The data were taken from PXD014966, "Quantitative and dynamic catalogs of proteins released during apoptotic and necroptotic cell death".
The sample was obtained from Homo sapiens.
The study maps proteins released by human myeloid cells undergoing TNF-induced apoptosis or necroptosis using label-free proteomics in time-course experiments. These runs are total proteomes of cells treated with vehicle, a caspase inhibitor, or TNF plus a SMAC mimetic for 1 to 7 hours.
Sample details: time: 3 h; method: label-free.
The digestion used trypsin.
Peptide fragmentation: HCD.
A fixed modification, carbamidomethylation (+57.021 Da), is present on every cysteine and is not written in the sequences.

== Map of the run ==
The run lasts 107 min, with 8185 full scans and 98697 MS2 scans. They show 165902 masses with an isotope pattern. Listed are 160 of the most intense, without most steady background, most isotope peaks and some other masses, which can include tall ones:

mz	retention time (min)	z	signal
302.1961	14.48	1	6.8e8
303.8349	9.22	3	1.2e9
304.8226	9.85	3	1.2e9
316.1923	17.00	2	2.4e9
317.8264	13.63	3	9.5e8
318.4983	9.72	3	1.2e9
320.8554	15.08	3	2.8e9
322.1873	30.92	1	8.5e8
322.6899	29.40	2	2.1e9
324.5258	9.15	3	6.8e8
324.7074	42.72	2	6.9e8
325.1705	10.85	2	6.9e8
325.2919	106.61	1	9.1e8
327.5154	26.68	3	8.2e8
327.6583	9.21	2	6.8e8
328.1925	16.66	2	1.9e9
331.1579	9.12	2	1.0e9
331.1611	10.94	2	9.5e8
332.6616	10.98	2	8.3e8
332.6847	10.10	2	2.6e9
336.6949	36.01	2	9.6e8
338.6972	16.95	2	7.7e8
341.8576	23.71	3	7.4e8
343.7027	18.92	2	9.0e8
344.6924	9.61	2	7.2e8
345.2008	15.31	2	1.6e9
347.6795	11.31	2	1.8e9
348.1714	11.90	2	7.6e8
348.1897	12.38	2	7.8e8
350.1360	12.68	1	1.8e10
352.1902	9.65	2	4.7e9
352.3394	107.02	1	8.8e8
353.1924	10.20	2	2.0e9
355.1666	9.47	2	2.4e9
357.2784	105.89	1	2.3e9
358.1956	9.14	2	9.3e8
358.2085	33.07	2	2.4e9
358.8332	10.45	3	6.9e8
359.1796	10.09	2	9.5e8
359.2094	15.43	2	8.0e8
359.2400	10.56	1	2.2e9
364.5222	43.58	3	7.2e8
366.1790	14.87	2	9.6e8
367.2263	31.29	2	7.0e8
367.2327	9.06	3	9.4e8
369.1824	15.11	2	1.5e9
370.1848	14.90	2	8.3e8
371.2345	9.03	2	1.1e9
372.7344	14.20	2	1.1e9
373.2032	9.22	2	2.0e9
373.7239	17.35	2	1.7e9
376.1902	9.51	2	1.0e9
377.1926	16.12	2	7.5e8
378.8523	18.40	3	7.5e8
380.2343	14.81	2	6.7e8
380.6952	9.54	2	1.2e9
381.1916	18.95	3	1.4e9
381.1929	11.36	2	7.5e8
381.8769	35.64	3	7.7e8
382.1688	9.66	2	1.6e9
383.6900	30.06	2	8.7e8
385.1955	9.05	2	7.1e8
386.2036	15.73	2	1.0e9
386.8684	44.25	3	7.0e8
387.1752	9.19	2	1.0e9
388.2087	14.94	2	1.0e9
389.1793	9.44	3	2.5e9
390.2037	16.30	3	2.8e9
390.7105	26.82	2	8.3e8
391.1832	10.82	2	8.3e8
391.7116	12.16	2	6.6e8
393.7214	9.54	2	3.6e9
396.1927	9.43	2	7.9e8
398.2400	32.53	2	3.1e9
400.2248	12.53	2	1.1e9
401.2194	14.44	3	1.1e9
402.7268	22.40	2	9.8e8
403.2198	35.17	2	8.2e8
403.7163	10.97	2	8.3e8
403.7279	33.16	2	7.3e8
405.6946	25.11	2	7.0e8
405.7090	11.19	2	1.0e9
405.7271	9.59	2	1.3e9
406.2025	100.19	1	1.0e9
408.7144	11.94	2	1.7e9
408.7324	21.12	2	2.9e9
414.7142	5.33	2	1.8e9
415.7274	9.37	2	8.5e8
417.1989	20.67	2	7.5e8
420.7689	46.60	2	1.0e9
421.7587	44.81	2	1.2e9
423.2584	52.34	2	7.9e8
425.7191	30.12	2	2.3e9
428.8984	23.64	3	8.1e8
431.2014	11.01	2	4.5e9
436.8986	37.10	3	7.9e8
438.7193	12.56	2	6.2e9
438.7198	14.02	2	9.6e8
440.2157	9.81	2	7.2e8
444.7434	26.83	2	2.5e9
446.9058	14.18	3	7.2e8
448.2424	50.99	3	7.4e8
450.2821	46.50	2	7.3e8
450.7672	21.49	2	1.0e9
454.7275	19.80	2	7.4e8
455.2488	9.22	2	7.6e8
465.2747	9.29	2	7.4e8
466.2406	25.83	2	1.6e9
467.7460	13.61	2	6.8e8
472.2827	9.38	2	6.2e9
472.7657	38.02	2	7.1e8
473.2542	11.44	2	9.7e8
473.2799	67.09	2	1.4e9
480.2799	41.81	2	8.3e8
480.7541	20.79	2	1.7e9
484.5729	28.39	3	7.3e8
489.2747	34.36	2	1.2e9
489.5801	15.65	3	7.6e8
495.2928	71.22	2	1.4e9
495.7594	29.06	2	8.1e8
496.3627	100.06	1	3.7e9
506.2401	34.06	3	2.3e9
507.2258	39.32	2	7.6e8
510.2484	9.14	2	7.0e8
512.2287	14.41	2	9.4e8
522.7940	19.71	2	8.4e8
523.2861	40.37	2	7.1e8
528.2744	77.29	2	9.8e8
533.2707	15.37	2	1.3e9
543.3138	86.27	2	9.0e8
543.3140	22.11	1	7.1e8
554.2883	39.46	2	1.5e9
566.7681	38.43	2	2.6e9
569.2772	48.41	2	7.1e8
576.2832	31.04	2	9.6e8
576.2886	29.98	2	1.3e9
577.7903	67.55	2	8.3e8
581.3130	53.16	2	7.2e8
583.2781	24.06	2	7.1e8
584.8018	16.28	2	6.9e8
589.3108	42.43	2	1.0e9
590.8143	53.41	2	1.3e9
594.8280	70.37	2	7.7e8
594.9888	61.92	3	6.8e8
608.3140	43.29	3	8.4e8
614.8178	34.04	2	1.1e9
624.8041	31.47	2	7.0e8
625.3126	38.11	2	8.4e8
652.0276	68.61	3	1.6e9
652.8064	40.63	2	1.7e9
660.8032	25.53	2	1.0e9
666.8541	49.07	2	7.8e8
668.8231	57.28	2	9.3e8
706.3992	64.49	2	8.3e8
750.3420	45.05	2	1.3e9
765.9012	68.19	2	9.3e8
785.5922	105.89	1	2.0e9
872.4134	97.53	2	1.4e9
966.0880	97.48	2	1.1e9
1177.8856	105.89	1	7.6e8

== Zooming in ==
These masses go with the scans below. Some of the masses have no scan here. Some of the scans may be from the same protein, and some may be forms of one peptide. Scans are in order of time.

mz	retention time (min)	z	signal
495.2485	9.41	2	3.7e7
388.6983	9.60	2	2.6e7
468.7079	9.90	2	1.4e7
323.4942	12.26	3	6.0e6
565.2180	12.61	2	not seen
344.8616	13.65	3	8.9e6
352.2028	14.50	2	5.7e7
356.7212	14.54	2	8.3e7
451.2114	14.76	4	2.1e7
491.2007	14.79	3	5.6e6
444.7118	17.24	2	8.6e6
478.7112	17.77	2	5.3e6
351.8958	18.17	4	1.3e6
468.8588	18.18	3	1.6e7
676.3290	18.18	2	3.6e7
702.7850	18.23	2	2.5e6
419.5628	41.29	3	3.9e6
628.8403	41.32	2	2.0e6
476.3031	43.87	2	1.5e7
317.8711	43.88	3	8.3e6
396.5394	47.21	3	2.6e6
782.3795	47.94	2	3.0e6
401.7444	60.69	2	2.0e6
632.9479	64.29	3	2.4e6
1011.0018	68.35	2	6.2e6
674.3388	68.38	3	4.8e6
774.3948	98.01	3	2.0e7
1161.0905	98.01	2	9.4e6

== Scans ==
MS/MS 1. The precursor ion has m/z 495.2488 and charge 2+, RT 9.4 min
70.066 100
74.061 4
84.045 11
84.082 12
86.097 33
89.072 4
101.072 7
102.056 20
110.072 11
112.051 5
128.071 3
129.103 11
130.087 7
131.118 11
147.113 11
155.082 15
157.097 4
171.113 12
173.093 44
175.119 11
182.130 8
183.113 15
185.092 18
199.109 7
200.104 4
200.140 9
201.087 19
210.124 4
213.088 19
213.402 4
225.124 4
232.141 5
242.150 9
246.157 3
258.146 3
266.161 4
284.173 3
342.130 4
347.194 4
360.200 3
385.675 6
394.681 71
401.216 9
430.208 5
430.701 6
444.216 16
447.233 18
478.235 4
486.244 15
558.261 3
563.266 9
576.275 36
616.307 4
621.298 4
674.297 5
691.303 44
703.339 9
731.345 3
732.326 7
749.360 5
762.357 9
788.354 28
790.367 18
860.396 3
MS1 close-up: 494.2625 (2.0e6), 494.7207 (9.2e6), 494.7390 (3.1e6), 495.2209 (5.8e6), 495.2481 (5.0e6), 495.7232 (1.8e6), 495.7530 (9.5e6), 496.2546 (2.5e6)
Likeliest peptide: QVAQSEAEK - 90%
Assigned peaks: 84.045 is immonium E-H2O; 84.082 is immonium K-NH3; 101.072 is a1+; 102.056 is immonium E; 129.103 is y1-H2O+; 130.087 is y1-NH3+; 147.113 is y1+; 200.140 is a2+; 210.124 is b2-H2O+; 258.146 is y2-H2O+; 347.194 is y3+; 486.244 is precursor-H2O++; 563.266 is y5+; 674.297 is y6-NH3+; 762.357 is y7+
Probable co-eluting peptide: AEPDESNAR/2 at m/z 494.72, with 175.119 is y1+; 201.087 is b2+; 246.157 is y2+; 360.200 is y3+; 447.233 is y4+; 576.275 is y5+; 691.303 is y6+; 788.354 is y7+

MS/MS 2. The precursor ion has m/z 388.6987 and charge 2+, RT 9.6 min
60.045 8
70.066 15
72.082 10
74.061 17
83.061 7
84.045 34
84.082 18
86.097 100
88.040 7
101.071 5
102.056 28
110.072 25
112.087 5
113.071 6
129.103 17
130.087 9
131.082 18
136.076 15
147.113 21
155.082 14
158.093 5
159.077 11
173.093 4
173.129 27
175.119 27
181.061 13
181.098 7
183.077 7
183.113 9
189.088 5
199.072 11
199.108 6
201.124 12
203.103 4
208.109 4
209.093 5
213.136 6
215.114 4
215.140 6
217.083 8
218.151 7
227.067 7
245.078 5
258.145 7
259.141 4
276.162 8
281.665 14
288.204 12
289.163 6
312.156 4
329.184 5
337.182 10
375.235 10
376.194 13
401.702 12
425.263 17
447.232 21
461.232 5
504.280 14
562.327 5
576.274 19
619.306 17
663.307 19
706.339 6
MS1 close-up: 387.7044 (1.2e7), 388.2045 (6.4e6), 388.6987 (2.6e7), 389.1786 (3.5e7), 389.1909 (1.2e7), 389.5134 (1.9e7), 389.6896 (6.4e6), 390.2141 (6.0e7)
Likeliest peptide: LSEASGGR - 99%
Assigned peaks: 60.045 is immonium S; 84.045 is immonium E-H2O; 86.097 is immonium L/I; 102.056 is immonium E; 112.087 is immonium R-NH3; 158.093 is y1-NH3+; 173.129 is a2+; 175.119 is y1+; 183.113 is b2-H2O+; 201.124 is b2+; 215.114 is y2-NH3+; 289.163 is y3+; 312.156 is b3-H2O+; 376.194 is y4+; 447.232 is y5+; 576.274 is y6+; 663.307 is y7+

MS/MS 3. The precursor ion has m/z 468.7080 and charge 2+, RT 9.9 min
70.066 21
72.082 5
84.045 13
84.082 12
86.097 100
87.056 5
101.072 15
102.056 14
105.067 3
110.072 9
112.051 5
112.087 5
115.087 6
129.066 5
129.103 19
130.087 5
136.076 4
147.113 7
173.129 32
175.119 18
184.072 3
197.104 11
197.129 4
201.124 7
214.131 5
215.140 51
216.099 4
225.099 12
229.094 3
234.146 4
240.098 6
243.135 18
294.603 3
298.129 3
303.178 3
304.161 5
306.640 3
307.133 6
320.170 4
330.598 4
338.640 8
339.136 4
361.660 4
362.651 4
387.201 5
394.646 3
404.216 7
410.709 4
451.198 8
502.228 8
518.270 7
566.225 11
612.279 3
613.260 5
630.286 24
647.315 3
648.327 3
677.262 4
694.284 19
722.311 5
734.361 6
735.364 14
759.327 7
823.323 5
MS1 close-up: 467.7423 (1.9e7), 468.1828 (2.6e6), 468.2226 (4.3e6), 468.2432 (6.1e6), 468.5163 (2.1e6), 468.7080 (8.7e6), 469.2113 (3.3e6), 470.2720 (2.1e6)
Likeliest peptide: LEQDM[Oxidation]ER - 99%
Assigned peaks: 84.045 is immonium E-H2O; 86.097 is immonium L/I; 101.072 is immonium Q; 102.056 is immonium E; 112.087 is immonium R-NH3; 175.119 is y1+; 215.140 is a2+; 243.135 is b2+; 304.161 is y2+; 338.640 is y5-H2O++; 339.136 is y5-NH3++; 387.201 is y3-CH4SO+; 451.198 is y3+; 502.228 is y4-CH4SO+; 566.225 is y4+; 630.286 is y5-CH4SO+; 677.262 is y5-NH3+; 694.284 is y5+; 759.327 is y6-CH4SO+; 823.323 is y6+

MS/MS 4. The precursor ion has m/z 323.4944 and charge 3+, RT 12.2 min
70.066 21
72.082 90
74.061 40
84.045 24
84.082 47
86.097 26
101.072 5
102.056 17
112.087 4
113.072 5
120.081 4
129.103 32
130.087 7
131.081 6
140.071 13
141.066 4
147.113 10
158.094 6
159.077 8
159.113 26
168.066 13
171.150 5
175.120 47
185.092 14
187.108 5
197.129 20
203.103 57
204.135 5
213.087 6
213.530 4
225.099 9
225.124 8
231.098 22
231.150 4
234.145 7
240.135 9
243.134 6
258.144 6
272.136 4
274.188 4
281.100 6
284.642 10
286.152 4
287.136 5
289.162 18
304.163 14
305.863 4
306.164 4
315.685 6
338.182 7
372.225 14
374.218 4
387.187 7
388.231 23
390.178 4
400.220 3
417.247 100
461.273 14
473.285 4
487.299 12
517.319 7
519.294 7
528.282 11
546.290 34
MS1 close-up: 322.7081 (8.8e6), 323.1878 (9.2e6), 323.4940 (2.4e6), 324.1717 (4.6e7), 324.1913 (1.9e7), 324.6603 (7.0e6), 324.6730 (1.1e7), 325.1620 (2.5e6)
Likeliest peptide: SHLEPEEK - 55%
Assigned peaks: 70.066 is immonium P; 74.061 is y1++; 84.045 is immonium E-H2O; 84.082 is immonium K-NH3; 86.097 is immonium L/I; 102.056 is immonium E; 129.103 is y1-H2O+; 130.087 is y1-NH3+; 147.113 is y1+; 203.103 is y3++; 225.099 is b2+; 258.144 is y2-H2O+; 338.182 is b3+; 387.187 is y3-H2O+

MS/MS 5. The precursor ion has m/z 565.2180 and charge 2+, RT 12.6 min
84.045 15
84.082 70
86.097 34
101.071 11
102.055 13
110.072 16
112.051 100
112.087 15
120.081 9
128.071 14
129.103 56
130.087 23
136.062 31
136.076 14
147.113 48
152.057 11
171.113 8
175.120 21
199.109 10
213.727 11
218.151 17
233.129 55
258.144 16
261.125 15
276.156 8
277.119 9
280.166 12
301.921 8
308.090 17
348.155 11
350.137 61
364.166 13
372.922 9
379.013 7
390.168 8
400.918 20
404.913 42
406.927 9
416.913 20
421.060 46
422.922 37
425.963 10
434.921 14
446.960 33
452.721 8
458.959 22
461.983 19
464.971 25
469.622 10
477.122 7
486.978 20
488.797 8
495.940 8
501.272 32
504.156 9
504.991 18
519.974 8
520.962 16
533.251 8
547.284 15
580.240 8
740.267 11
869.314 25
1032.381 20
Likeliest peptide: PYECTDCGK - 90%
Assigned peaks: 84.045 is immonium E-H2O; 84.082 is immonium K-NH3; 102.055 is immonium E; 129.103 is y1-H2O+; 130.087 is y1-NH3+; 136.076 is immonium Y; 147.113 is y1+; 233.129 is a2+; 261.125 is b2+; 364.166 is y3+; 390.168 is b3+; 580.240 is y5+; 740.267 is y6+; 869.314 is y7+; 1032.381 is y8+

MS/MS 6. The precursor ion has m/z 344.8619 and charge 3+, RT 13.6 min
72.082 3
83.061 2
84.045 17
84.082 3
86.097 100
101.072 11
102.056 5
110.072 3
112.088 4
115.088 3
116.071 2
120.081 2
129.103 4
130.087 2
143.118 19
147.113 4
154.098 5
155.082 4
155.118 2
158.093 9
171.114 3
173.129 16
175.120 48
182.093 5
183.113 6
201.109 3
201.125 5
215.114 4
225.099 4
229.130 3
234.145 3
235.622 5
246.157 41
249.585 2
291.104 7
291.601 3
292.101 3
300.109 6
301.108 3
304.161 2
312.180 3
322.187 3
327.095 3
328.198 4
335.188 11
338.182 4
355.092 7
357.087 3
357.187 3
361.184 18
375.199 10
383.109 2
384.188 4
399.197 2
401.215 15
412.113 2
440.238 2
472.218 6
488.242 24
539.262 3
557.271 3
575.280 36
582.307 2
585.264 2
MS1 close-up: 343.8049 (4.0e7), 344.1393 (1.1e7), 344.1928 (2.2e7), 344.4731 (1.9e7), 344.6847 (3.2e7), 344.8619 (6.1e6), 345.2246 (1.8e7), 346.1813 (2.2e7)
Likeliest peptide: SHLLAAQHR - 55%; alternatively HSLVRHQR - 40%
Assigned peaks under the best match: 84.045 is immonium Q-NH3; 86.097 is immonium L/I; 101.072 is immonium Q; 110.072 is immonium H; 112.088 is immonium R-NH3; 158.093 is y1-NH3+; 175.120 is y1+; 225.099 is b2+; 312.180 is y2+; 338.182 is b3+; 440.238 is y3+; 582.307 is y5+

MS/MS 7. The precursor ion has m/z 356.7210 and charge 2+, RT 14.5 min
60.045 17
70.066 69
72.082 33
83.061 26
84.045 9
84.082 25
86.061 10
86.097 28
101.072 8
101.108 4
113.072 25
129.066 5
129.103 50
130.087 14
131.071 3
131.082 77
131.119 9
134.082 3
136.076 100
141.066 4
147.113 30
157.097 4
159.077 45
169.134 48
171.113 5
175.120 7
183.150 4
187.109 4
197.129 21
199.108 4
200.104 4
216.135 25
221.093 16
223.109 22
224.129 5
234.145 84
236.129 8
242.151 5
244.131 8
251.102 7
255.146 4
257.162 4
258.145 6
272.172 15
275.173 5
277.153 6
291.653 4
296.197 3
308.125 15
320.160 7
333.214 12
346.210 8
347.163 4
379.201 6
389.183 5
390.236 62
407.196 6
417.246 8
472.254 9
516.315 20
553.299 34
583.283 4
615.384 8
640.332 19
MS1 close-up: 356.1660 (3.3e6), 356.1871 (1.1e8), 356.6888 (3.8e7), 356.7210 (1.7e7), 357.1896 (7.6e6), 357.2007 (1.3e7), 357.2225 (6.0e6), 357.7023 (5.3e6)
Likeliest peptide: PVVAAQK - 95%
Assigned peaks: 70.066 is immonium P; 72.082 is immonium V; 84.045 is immonium Q-NH3; 84.082 is immonium K-NH3; 101.072 is immonium Q; 101.108 is immonium K; 129.103 is y1-H2O+; 130.087 is y1-NH3+; 147.113 is y1+; 169.134 is a2+; 197.129 is b2+; 242.151 is internal-VAA; 257.162 is y2-H2O+; 258.145 is y2-NH3+; 275.173 is y2+; 296.197 is b3+; 346.210 is y3+; 417.246 is y4+; 516.315 is y5+; 615.384 is y6+

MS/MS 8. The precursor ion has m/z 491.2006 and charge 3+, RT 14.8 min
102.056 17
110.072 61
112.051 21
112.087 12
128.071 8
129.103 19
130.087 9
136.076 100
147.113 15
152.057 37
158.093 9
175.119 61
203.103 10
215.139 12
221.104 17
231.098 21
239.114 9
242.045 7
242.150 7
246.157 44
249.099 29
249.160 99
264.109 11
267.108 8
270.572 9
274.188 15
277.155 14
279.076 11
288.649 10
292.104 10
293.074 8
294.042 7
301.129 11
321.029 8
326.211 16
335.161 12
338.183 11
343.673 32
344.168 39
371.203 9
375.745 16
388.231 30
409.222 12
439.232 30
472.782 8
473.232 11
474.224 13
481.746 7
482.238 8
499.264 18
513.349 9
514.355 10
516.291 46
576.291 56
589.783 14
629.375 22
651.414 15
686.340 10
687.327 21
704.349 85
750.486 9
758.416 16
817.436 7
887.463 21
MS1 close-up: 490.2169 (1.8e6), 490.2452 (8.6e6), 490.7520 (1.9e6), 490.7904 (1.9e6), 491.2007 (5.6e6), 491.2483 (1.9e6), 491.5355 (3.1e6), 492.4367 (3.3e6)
Likeliest peptide: EHQHEEIQNVR, carrying an iron(III) ion in place of three protons (+52.911 Da) at an undetermined site - 90%
Assigned peaks: 102.056 is immonium E; 110.072 is immonium H; 112.087 is immonium R-NH3; 158.093 is y1-NH3+; 175.119 is y1+; 274.188 is y2+; 293.074 is b4++; 371.203 is y3-NH3+; 388.231 is y3+; 499.264 is y4-NH3+; 516.291 is y4+; 629.375 is y5+; 758.416 is y6+; 887.463 is y7+

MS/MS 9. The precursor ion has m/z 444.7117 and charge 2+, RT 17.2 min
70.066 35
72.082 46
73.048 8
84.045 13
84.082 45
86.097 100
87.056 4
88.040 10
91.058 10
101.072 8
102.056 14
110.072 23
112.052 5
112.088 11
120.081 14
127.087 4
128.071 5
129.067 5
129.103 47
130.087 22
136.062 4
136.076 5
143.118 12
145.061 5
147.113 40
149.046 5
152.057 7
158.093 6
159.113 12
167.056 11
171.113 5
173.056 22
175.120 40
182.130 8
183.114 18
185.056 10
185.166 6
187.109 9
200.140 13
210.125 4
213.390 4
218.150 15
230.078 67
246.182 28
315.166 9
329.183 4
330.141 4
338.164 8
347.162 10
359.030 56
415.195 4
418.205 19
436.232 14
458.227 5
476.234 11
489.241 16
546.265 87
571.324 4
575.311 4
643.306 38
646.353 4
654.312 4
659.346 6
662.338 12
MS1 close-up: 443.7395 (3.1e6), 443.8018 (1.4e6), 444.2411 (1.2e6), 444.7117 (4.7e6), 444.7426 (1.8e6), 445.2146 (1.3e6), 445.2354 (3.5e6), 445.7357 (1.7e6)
Likeliest peptide: DGGLGAAGDR - 99%
Assigned peaks: 86.097 is immonium L/I; 88.040 is a1+; 112.088 is immonium R-NH3; 145.061 is a2+; 158.093 is y1-NH3+; 173.056 is b2+; 175.120 is y1+; 230.078 is b3+; 330.141 is y3-NH3+; 418.205 is y4+; 489.241 is y5+; 546.265 is y6+; 659.346 is y7+

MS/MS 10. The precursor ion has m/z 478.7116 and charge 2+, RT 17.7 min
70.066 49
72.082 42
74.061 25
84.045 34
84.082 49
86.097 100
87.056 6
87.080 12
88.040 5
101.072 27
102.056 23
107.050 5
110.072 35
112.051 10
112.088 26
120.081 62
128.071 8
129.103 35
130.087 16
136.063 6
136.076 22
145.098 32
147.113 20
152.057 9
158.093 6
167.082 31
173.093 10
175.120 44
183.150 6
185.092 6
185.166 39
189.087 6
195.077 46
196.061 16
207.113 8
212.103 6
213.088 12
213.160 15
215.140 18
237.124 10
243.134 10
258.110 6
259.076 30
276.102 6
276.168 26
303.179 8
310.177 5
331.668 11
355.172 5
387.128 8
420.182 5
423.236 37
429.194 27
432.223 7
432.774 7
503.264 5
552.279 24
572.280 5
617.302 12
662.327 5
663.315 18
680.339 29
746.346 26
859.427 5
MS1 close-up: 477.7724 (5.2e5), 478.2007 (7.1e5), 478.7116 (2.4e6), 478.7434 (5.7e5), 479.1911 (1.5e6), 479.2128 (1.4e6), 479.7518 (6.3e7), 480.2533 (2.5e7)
Likeliest peptide: EM[Oxidation]QEFTR - 99%
Assigned peaks: 74.061 is immonium T; 84.045 is immonium E-H2O; 101.072 is immonium Q; 102.056 is a1+; 112.088 is immonium R-NH3; 120.081 is immonium F; 158.093 is y1-NH3+; 175.120 is y1+; 213.088 is b2-CH4SO+; 259.076 is b2-H2O+; 276.168 is y2+; 331.668 is y5-H2O++; 423.236 is y3+; 552.279 is y4+; 662.327 is y5-H2O+; 663.315 is y5-NH3+; 680.339 is y5+

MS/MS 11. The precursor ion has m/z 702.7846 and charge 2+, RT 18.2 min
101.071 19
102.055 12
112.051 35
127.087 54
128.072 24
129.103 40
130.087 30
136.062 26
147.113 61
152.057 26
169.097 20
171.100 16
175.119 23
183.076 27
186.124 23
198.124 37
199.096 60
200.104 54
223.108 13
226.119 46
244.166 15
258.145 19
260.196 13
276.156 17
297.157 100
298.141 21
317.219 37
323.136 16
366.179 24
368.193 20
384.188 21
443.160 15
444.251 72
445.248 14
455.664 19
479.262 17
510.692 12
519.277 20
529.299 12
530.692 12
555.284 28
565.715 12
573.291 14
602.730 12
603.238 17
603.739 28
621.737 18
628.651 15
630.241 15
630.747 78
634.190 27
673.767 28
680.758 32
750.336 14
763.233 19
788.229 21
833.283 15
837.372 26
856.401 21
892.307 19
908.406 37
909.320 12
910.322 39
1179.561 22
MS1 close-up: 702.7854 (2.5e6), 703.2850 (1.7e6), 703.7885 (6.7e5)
Likeliest peptide: AQPAQPADEPAEK, carrying an iron(III) ion in place of three protons (+52.911 Da) at an undetermined site - 90%
Assigned peaks: 101.071 is immonium Q; 102.055 is immonium E; 129.103 is y1-H2O+; 130.087 is y1-NH3+; 147.113 is y1+; 183.076 is b2-NH3+; 200.104 is b2+; 258.145 is y2-H2O+; 276.156 is y2+; 297.157 is b3+; 298.141 is internal-EPA; 368.193 is b4+; 444.251 is y4+; 555.284 is y5-H2O+; 573.291 is y5+; 603.238 is y11++; 909.320 is y8+

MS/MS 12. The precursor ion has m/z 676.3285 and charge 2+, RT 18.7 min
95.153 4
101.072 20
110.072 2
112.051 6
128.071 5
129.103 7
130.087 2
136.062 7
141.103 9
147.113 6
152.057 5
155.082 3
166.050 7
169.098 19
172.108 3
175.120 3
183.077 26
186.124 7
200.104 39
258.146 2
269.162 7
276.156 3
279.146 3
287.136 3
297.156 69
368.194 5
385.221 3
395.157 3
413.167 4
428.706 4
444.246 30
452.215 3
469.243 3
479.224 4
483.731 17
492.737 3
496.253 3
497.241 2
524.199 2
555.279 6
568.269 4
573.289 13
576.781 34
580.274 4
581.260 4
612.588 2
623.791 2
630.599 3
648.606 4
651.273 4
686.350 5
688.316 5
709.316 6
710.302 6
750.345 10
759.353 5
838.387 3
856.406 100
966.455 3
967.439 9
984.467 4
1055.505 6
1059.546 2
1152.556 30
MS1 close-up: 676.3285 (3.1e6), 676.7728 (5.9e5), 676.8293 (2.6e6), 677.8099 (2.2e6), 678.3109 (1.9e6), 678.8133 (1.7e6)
Against scan 11, this peptide measures about 52.91 Da lighter. Recurring here: that scan's b2+, b3+, b4+, y1+, y2+, y4+ and y5+. Moved by the same mass, divided by the ion's charge: that scan's y8+ to 856.406, y11++ to 576.781.
Likeliest peptide: AQPAQPADEPAEK - 99%
Assigned peaks: 101.072 is immonium Q; 129.103 is y1-H2O+; 130.087 is y1-NH3+; 141.103 is internal-PA-CO; 147.113 is y1+; 169.098 is internal-PA; 172.108 is a2+; 183.077 is b2-NH3+; 200.104 is b2+; 258.146 is y2-H2O+; 269.162 is a3+; 276.156 is y2+; 279.146 is b3-H2O+; 297.156 is b3+; 368.194 is b4+; 413.167 is internal-PADE; 428.706 is y8++; 444.246 is y4+; 479.224 is b5-NH3+; 483.731 is y9-H2O++; 492.737 is y9++; 496.253 is b5+; 555.279 is y5-H2O+; 568.269 is y11-NH3++; 573.289 is y5+; 576.781 is y11++; 580.274 is internal-PAQPAD; 581.260 is internal-PADEPA; 688.316 is y6+; 759.353 is y7+; 856.406 is y8+; 966.455 is y9-H2O+; 967.439 is y9-NH3+; 984.467 is y9+; 1055.505 is y10+; 1152.556 is y11+

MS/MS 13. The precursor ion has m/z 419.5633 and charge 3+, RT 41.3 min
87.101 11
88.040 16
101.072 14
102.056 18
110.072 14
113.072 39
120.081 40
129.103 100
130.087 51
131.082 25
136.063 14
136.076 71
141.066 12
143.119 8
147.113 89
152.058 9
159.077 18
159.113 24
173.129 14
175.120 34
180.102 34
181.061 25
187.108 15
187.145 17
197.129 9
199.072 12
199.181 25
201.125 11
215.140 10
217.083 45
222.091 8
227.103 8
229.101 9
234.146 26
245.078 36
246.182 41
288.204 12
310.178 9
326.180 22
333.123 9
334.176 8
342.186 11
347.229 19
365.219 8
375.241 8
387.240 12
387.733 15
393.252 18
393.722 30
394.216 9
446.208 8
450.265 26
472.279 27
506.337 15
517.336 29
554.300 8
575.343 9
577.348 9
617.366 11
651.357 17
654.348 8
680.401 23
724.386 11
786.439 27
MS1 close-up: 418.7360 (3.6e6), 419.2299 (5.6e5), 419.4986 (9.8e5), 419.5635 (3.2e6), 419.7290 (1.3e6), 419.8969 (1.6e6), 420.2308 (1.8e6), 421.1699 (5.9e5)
Likeliest peptide: DELLGEKPEVK - 99%
Assigned peaks: 88.040 is a1+; 102.056 is immonium E; 129.103 is y1-H2O+; 130.087 is y1-NH3+; 147.113 is y1+; 217.083 is a2+; 245.078 is b2+; 246.182 is y2+; 393.722 is y7++; 450.265 is y8++; 472.279 is y4+; 786.439 is y7+

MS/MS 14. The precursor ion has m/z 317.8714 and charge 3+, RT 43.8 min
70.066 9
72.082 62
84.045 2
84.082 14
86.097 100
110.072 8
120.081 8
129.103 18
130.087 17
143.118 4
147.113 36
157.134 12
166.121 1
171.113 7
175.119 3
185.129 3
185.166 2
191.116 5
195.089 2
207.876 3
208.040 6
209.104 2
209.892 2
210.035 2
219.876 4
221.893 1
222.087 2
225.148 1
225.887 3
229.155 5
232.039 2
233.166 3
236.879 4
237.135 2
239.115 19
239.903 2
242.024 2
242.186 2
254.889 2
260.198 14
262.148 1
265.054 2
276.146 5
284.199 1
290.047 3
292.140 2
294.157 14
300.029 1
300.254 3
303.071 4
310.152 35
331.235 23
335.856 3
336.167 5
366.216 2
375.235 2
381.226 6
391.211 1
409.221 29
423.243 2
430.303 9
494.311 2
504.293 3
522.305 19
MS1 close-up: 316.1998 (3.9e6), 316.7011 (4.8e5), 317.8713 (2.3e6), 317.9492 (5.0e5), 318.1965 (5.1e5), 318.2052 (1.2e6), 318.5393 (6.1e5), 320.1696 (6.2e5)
Likeliest peptide: THAVLVALK - 99%
Assigned peaks: 72.082 is immonium V; 84.082 is immonium K-NH3; 86.097 is immonium L/I; 110.072 is immonium H; 129.103 is y1-H2O+; 130.087 is y1-NH3+; 143.118 is internal-AV-CO; 147.113 is y1+; 157.134 is internal-AL-CO; 166.121 is y3++; 171.113 is internal-AV; 185.129 is internal-AL; 209.104 is internal-HA; 239.115 is b2+; 242.186 is y2-H2O+; 260.198 is y2+; 284.199 is internal-AVL; 292.140 is b3-H2O+; 310.152 is b3+; 331.235 is y3+; 381.226 is a4+; 391.211 is b4-H2O+; 409.221 is b4+; 430.303 is y4+; 494.311 is a5+; 504.293 is b5-H2O+; 522.305 is b5+

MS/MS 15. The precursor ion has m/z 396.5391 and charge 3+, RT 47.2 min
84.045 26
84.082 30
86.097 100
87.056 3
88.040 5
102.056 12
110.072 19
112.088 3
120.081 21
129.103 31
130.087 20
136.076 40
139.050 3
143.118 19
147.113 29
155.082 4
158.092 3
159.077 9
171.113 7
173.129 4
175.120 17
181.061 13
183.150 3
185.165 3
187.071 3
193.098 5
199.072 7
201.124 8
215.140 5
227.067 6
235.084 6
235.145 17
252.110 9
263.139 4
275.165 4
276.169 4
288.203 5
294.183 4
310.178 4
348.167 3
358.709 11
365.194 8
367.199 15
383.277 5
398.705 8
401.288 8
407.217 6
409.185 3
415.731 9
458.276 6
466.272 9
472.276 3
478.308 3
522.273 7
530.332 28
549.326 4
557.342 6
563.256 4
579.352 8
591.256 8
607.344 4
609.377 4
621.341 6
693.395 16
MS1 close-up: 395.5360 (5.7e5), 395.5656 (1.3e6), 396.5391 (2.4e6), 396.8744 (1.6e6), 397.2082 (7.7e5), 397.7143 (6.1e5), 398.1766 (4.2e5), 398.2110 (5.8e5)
Likeliest peptide: EDLNHLVGYK - 99%
Assigned peaks: 84.045 is immonium E-H2O; 84.082 is immonium K-NH3; 86.097 is immonium L/I; 87.056 is immonium N; 88.040 is immonium D; 102.056 is a1+; 110.072 is immonium H; 129.103 is y1-H2O+; 130.087 is y1-NH3+; 136.076 is immonium Y; 147.113 is y1+; 227.067 is b2-H2O+; 252.110 is internal-NH; 310.178 is y2+; 358.709 is y6++; 365.194 is internal-LNH; 367.199 is y3+; 407.217 is y7-NH3++; 415.731 is y7++; 466.272 is y4+; 472.276 is y8++; 579.352 is y5+; 591.256 is b5-H2O+

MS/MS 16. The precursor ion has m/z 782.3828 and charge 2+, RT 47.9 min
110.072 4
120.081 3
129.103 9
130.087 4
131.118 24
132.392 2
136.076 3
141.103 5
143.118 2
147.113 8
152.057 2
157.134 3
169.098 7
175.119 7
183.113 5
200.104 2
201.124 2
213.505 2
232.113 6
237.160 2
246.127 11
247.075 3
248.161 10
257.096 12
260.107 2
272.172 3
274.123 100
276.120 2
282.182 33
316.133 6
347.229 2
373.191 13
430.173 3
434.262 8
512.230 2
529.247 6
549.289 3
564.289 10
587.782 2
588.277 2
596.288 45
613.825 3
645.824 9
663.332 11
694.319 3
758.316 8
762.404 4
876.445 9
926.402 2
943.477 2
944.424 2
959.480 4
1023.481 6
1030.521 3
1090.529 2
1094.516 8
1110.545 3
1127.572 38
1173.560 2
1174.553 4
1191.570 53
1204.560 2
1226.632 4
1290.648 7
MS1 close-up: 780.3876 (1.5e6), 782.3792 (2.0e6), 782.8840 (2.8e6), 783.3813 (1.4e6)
Likeliest peptide: LCVPAM[Oxidation]NVNDSVTK - 99%
Assigned peaks: 129.103 is y1-H2O+; 130.087 is y1-NH3+; 141.103 is internal-PA-CO; 147.113 is y1+; 169.098 is internal-PA; 183.113 is internal-VT-H2O; 201.124 is internal-VT; 232.113 is internal-CV-CO; 246.127 is a2+; 248.161 is y2+; 260.107 is internal-CV; 274.123 is b2+; 316.133 is internal-PAM[Oxidation]; 347.229 is y3+; 373.191 is b3+; 430.173 is internal-PAM[Oxidation]N; 434.262 is y4+; 529.247 is internal-PAM[Oxidation]NV; 549.289 is y5+; 564.289 is y11-CH4SO++; 596.288 is y11++; 613.825 is y12-CH4SO++; 645.824 is y12++; 663.332 is y6+; 762.404 is y7+; 876.445 is y8+; 959.480 is y9-CH4SO+; 1023.481 is y9+; 1030.521 is y10-CH4SO+; 1094.516 is y10+; 1127.572 is y11-CH4SO+; 1173.560 is y11-H2O+; 1174.553 is y11-NH3+; 1191.570 is y11+; 1290.648 is y12+

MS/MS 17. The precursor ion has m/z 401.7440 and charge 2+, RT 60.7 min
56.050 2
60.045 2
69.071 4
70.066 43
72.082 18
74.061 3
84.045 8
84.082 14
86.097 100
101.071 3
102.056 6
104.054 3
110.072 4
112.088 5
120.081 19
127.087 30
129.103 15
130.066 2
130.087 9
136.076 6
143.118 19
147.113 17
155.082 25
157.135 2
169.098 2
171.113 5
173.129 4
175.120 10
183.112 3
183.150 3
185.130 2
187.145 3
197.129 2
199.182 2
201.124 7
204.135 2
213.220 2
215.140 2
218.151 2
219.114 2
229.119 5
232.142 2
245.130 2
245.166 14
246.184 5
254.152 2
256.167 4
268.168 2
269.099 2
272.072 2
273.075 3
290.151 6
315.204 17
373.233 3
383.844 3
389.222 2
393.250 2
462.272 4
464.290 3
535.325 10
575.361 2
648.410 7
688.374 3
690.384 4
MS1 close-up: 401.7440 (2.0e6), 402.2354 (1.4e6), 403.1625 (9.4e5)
Likeliest peptide: GPLAAFVK - 99%
Assigned peaks: 70.066 is immonium P; 72.082 is immonium V; 84.082 is immonium K-NH3; 86.097 is immonium L/I; 120.081 is immonium F; 127.087 is a2+; 129.103 is y1-H2O+; 130.087 is y1-NH3+; 147.113 is y1+; 155.082 is b2+; 157.135 is internal-LA-CO; 185.130 is internal-LA; 219.114 is internal-AF; 246.184 is y2+; 256.167 is internal-LAA; 268.168 is b3+; 290.151 is internal-AAF; 373.233 is y7++; 389.222 is internal-AAFV; 393.250 is y3+; 464.290 is y4+; 535.325 is y5+; 648.410 is y6+

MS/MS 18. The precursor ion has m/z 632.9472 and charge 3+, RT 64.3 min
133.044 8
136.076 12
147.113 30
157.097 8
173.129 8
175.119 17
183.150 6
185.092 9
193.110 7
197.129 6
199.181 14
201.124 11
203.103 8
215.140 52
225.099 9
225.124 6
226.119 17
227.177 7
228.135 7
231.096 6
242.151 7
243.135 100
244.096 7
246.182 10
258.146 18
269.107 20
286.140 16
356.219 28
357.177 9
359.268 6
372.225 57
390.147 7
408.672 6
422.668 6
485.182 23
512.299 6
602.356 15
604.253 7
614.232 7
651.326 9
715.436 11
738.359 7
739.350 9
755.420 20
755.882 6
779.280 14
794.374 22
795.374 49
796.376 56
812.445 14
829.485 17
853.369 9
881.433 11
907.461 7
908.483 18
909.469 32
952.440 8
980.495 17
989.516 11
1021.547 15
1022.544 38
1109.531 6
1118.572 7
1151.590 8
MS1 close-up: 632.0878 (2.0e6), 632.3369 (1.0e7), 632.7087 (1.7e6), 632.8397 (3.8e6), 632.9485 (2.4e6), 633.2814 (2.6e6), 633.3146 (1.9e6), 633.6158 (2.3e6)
Likeliest peptide: HMSEFM[Oxidation]ECNLNELVK - 99%
Assigned peaks: 133.044 is immonium C(cam); 147.113 is y1+; 246.182 is y2+; 269.107 is b2+; 359.268 is y3+; 390.147 is b6++; 485.182 is b4+; 602.356 is y5+; 614.232 is b5-H2O+; 715.436 is y6+; 779.280 is b6+; 812.445 is y7-NH3+; 829.485 is y7+; 989.516 is y8+; 1118.572 is y9+
Probable co-eluting peptide: IELLGSYDPQK/2 at m/z 631.83, with 243.135 is b2+; 356.219 is b3+; 372.225 is y3+; 794.374 is y7+; 907.461 is y8+

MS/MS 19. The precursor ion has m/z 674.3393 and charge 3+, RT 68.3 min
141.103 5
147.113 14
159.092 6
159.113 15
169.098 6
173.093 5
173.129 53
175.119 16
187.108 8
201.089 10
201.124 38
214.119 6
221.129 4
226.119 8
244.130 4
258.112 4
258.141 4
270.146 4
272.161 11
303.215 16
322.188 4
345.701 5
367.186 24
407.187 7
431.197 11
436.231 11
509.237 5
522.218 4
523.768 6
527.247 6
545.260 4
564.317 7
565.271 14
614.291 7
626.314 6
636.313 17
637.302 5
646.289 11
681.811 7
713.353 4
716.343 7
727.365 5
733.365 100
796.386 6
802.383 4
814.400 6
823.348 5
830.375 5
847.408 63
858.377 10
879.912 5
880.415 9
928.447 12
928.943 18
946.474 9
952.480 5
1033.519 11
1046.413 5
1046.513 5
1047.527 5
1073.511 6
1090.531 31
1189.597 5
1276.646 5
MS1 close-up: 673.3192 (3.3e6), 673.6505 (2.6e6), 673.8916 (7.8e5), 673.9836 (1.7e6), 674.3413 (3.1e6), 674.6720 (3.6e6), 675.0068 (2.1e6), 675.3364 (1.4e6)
Likeliest peptide: SLAEGSVTSVGSVNPAENFR - 99%
Assigned peaks: 141.103 is internal-PA-CO; 159.113 is internal-SV-CO; 169.098 is internal-PA; 173.093 is internal-AE-CO; 173.129 is a2+; 175.119 is y1+; 187.108 is internal-SV; 201.089 is internal-AE; 201.124 is b2+; 214.119 is internal-VN; 226.119 is internal-GSV-H2O; 244.130 is internal-GSV; 258.112 is internal-AEG; 272.161 is b3+; 322.188 is y2+; 367.186 is y6++; 436.231 is y3+; 527.247 is b6-H2O+; 545.260 is b6+; 565.271 is y4+; 626.314 is b7-H2O+; 636.313 is y5+; 716.343 is y6-NH3+; 727.365 is b8-H2O+; 733.365 is y6+; 814.400 is b9-H2O+; 830.375 is y7-NH3+; 847.408 is y7+; 946.474 is y8+; 1033.519 is y9+; 1073.511 is y10-NH3+; 1090.531 is y10+; 1189.597 is y11+

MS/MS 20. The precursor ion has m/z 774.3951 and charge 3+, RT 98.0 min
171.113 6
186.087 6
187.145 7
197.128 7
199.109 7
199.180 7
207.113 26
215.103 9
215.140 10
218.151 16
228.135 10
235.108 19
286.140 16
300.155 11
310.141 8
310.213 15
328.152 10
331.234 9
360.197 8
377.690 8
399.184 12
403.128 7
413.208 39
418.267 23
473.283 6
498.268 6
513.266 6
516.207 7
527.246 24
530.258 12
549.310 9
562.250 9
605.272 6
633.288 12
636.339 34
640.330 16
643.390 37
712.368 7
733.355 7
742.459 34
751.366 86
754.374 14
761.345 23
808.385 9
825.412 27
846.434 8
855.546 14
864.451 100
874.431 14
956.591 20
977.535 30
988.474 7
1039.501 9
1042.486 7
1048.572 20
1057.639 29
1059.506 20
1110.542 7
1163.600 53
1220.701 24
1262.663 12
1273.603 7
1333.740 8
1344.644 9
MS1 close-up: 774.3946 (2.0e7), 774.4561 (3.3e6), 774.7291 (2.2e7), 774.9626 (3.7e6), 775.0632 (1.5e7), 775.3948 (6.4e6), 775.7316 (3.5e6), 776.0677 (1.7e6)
Likeliest peptide: YAPTEAQLNAVDALIDSMSLAK - 99%
Assigned peaks: 171.113 is internal-AV; 186.087 is internal-NA; 199.109 is internal-PT; 207.113 is a2+; 215.103 is internal-VD; 218.151 is y2+; 228.135 is internal-LN; 235.108 is b2+; 286.140 is internal-AVD; 300.155 is internal-DAL; 310.141 is internal-PTE-H2O; 328.152 is internal-PTE; 331.234 is y3+; 418.267 is y4+; 527.246 is internal-PTEAQ; 549.310 is y5+; 562.250 is b5+; 633.288 is b6+; 636.339 is y6+; 640.330 is internal-PTEAQL; 733.355 is y7-H2O+; 751.366 is y7+; 761.345 is b7+; 846.434 is y8-H2O+; 864.451 is y8+; 874.431 is b8+; 977.535 is y9+; 988.474 is b9+; 1042.486 is b10-NH3+; 1048.572 is y10+; 1059.506 is b10+; 1163.600 is y11+; 1262.663 is y12+; 1273.603 is b12+; 1344.644 is b13+

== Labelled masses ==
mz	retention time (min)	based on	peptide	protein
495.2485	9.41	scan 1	QVAQSEAEK	ZC3H15
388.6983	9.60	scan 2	LSEASGGR	ZC3H15
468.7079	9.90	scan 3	LEQDM[Oxidation]ER	ZC3H15
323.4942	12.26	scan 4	SHLEPEEK (uncertain)	HIRIP3, if the peptide is right
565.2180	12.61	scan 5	PYECTDCGK	-
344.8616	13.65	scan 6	SHLLAAQHR (uncertain)	DOK3, if the peptide is right
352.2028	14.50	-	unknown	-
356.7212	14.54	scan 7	PVVAAQK	ZC3H15
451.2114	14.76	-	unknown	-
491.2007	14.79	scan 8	EHQHEEIQNVR with an iron(III) ion in place of three protons (+52.911 Da) (unlocalised)	ATL3
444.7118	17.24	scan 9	DGGLGAAGDR	DOK3
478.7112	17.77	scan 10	EM[Oxidation]QEFTR	HIRIP3
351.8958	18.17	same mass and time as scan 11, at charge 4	AQPAQPADEPAEK + an iron(III) ion in place of three protons (+52.911 Da) (site open)	PSMA1
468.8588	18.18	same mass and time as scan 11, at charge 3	AQPAQPADEPAEK, carrying an iron(III) ion in place of three protons (+52.911 Da) at an undetermined site	PSMA1
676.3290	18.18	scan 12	AQPAQPADEPAEK	PSMA1
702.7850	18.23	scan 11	AQPAQPADEPAEK with an iron(III) ion in place of three protons (+52.911 Da) (unlocalised)	PSMA1
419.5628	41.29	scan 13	DELLGEKPEVK	NFIC
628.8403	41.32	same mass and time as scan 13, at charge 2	DELLGEKPEVK	NFIC
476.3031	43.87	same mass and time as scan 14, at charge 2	THAVLVALK	PSMA1
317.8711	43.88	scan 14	THAVLVALK	PSMA1
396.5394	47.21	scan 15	EDLNHLVGYK	NUDT15
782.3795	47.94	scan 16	LCVPAM[Oxidation]NVNDSVTK	AHCYL1 (or a close relative)
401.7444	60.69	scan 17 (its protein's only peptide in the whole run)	GPLAAFVK	HPS1 (rests on one peptide)
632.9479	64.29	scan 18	HMSEFM[Oxidation]ECNLNELVK	PSMA1
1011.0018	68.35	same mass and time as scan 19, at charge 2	SLAEGSVTSVGSVNPAENFR	XRCC5
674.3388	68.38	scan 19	SLAEGSVTSVGSVNPAENFR	XRCC5
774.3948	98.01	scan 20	YAPTEAQLNAVDALIDSMSLAK	XRCC5
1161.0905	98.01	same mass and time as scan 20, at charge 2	YAPTEAQLNAVDALIDSMSLAK	XRCC5

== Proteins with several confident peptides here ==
- Scans 1, 2, 3 and 7: 4 peptides of Zinc finger CCCH domain-containing protein 15 (ZC3H15, Q8WU90). These scans cover residues 59-67, 87-93, 270-276 and 367-374 of its 426 residues.
- Scans 11, 12, 14 and 18: 3 peptides of Proteasome subunit alpha type-1 (PSMA1, P25786). These scans cover residues 42-50, 175-189 and 244-256 of its 263 residues.
- Scans 19 and 20: 2 peptides of X-ray repair cross-complementing protein 5 (XRCC5, P13010). These scans cover residues 444-465 and 580-599 of its 732 residues.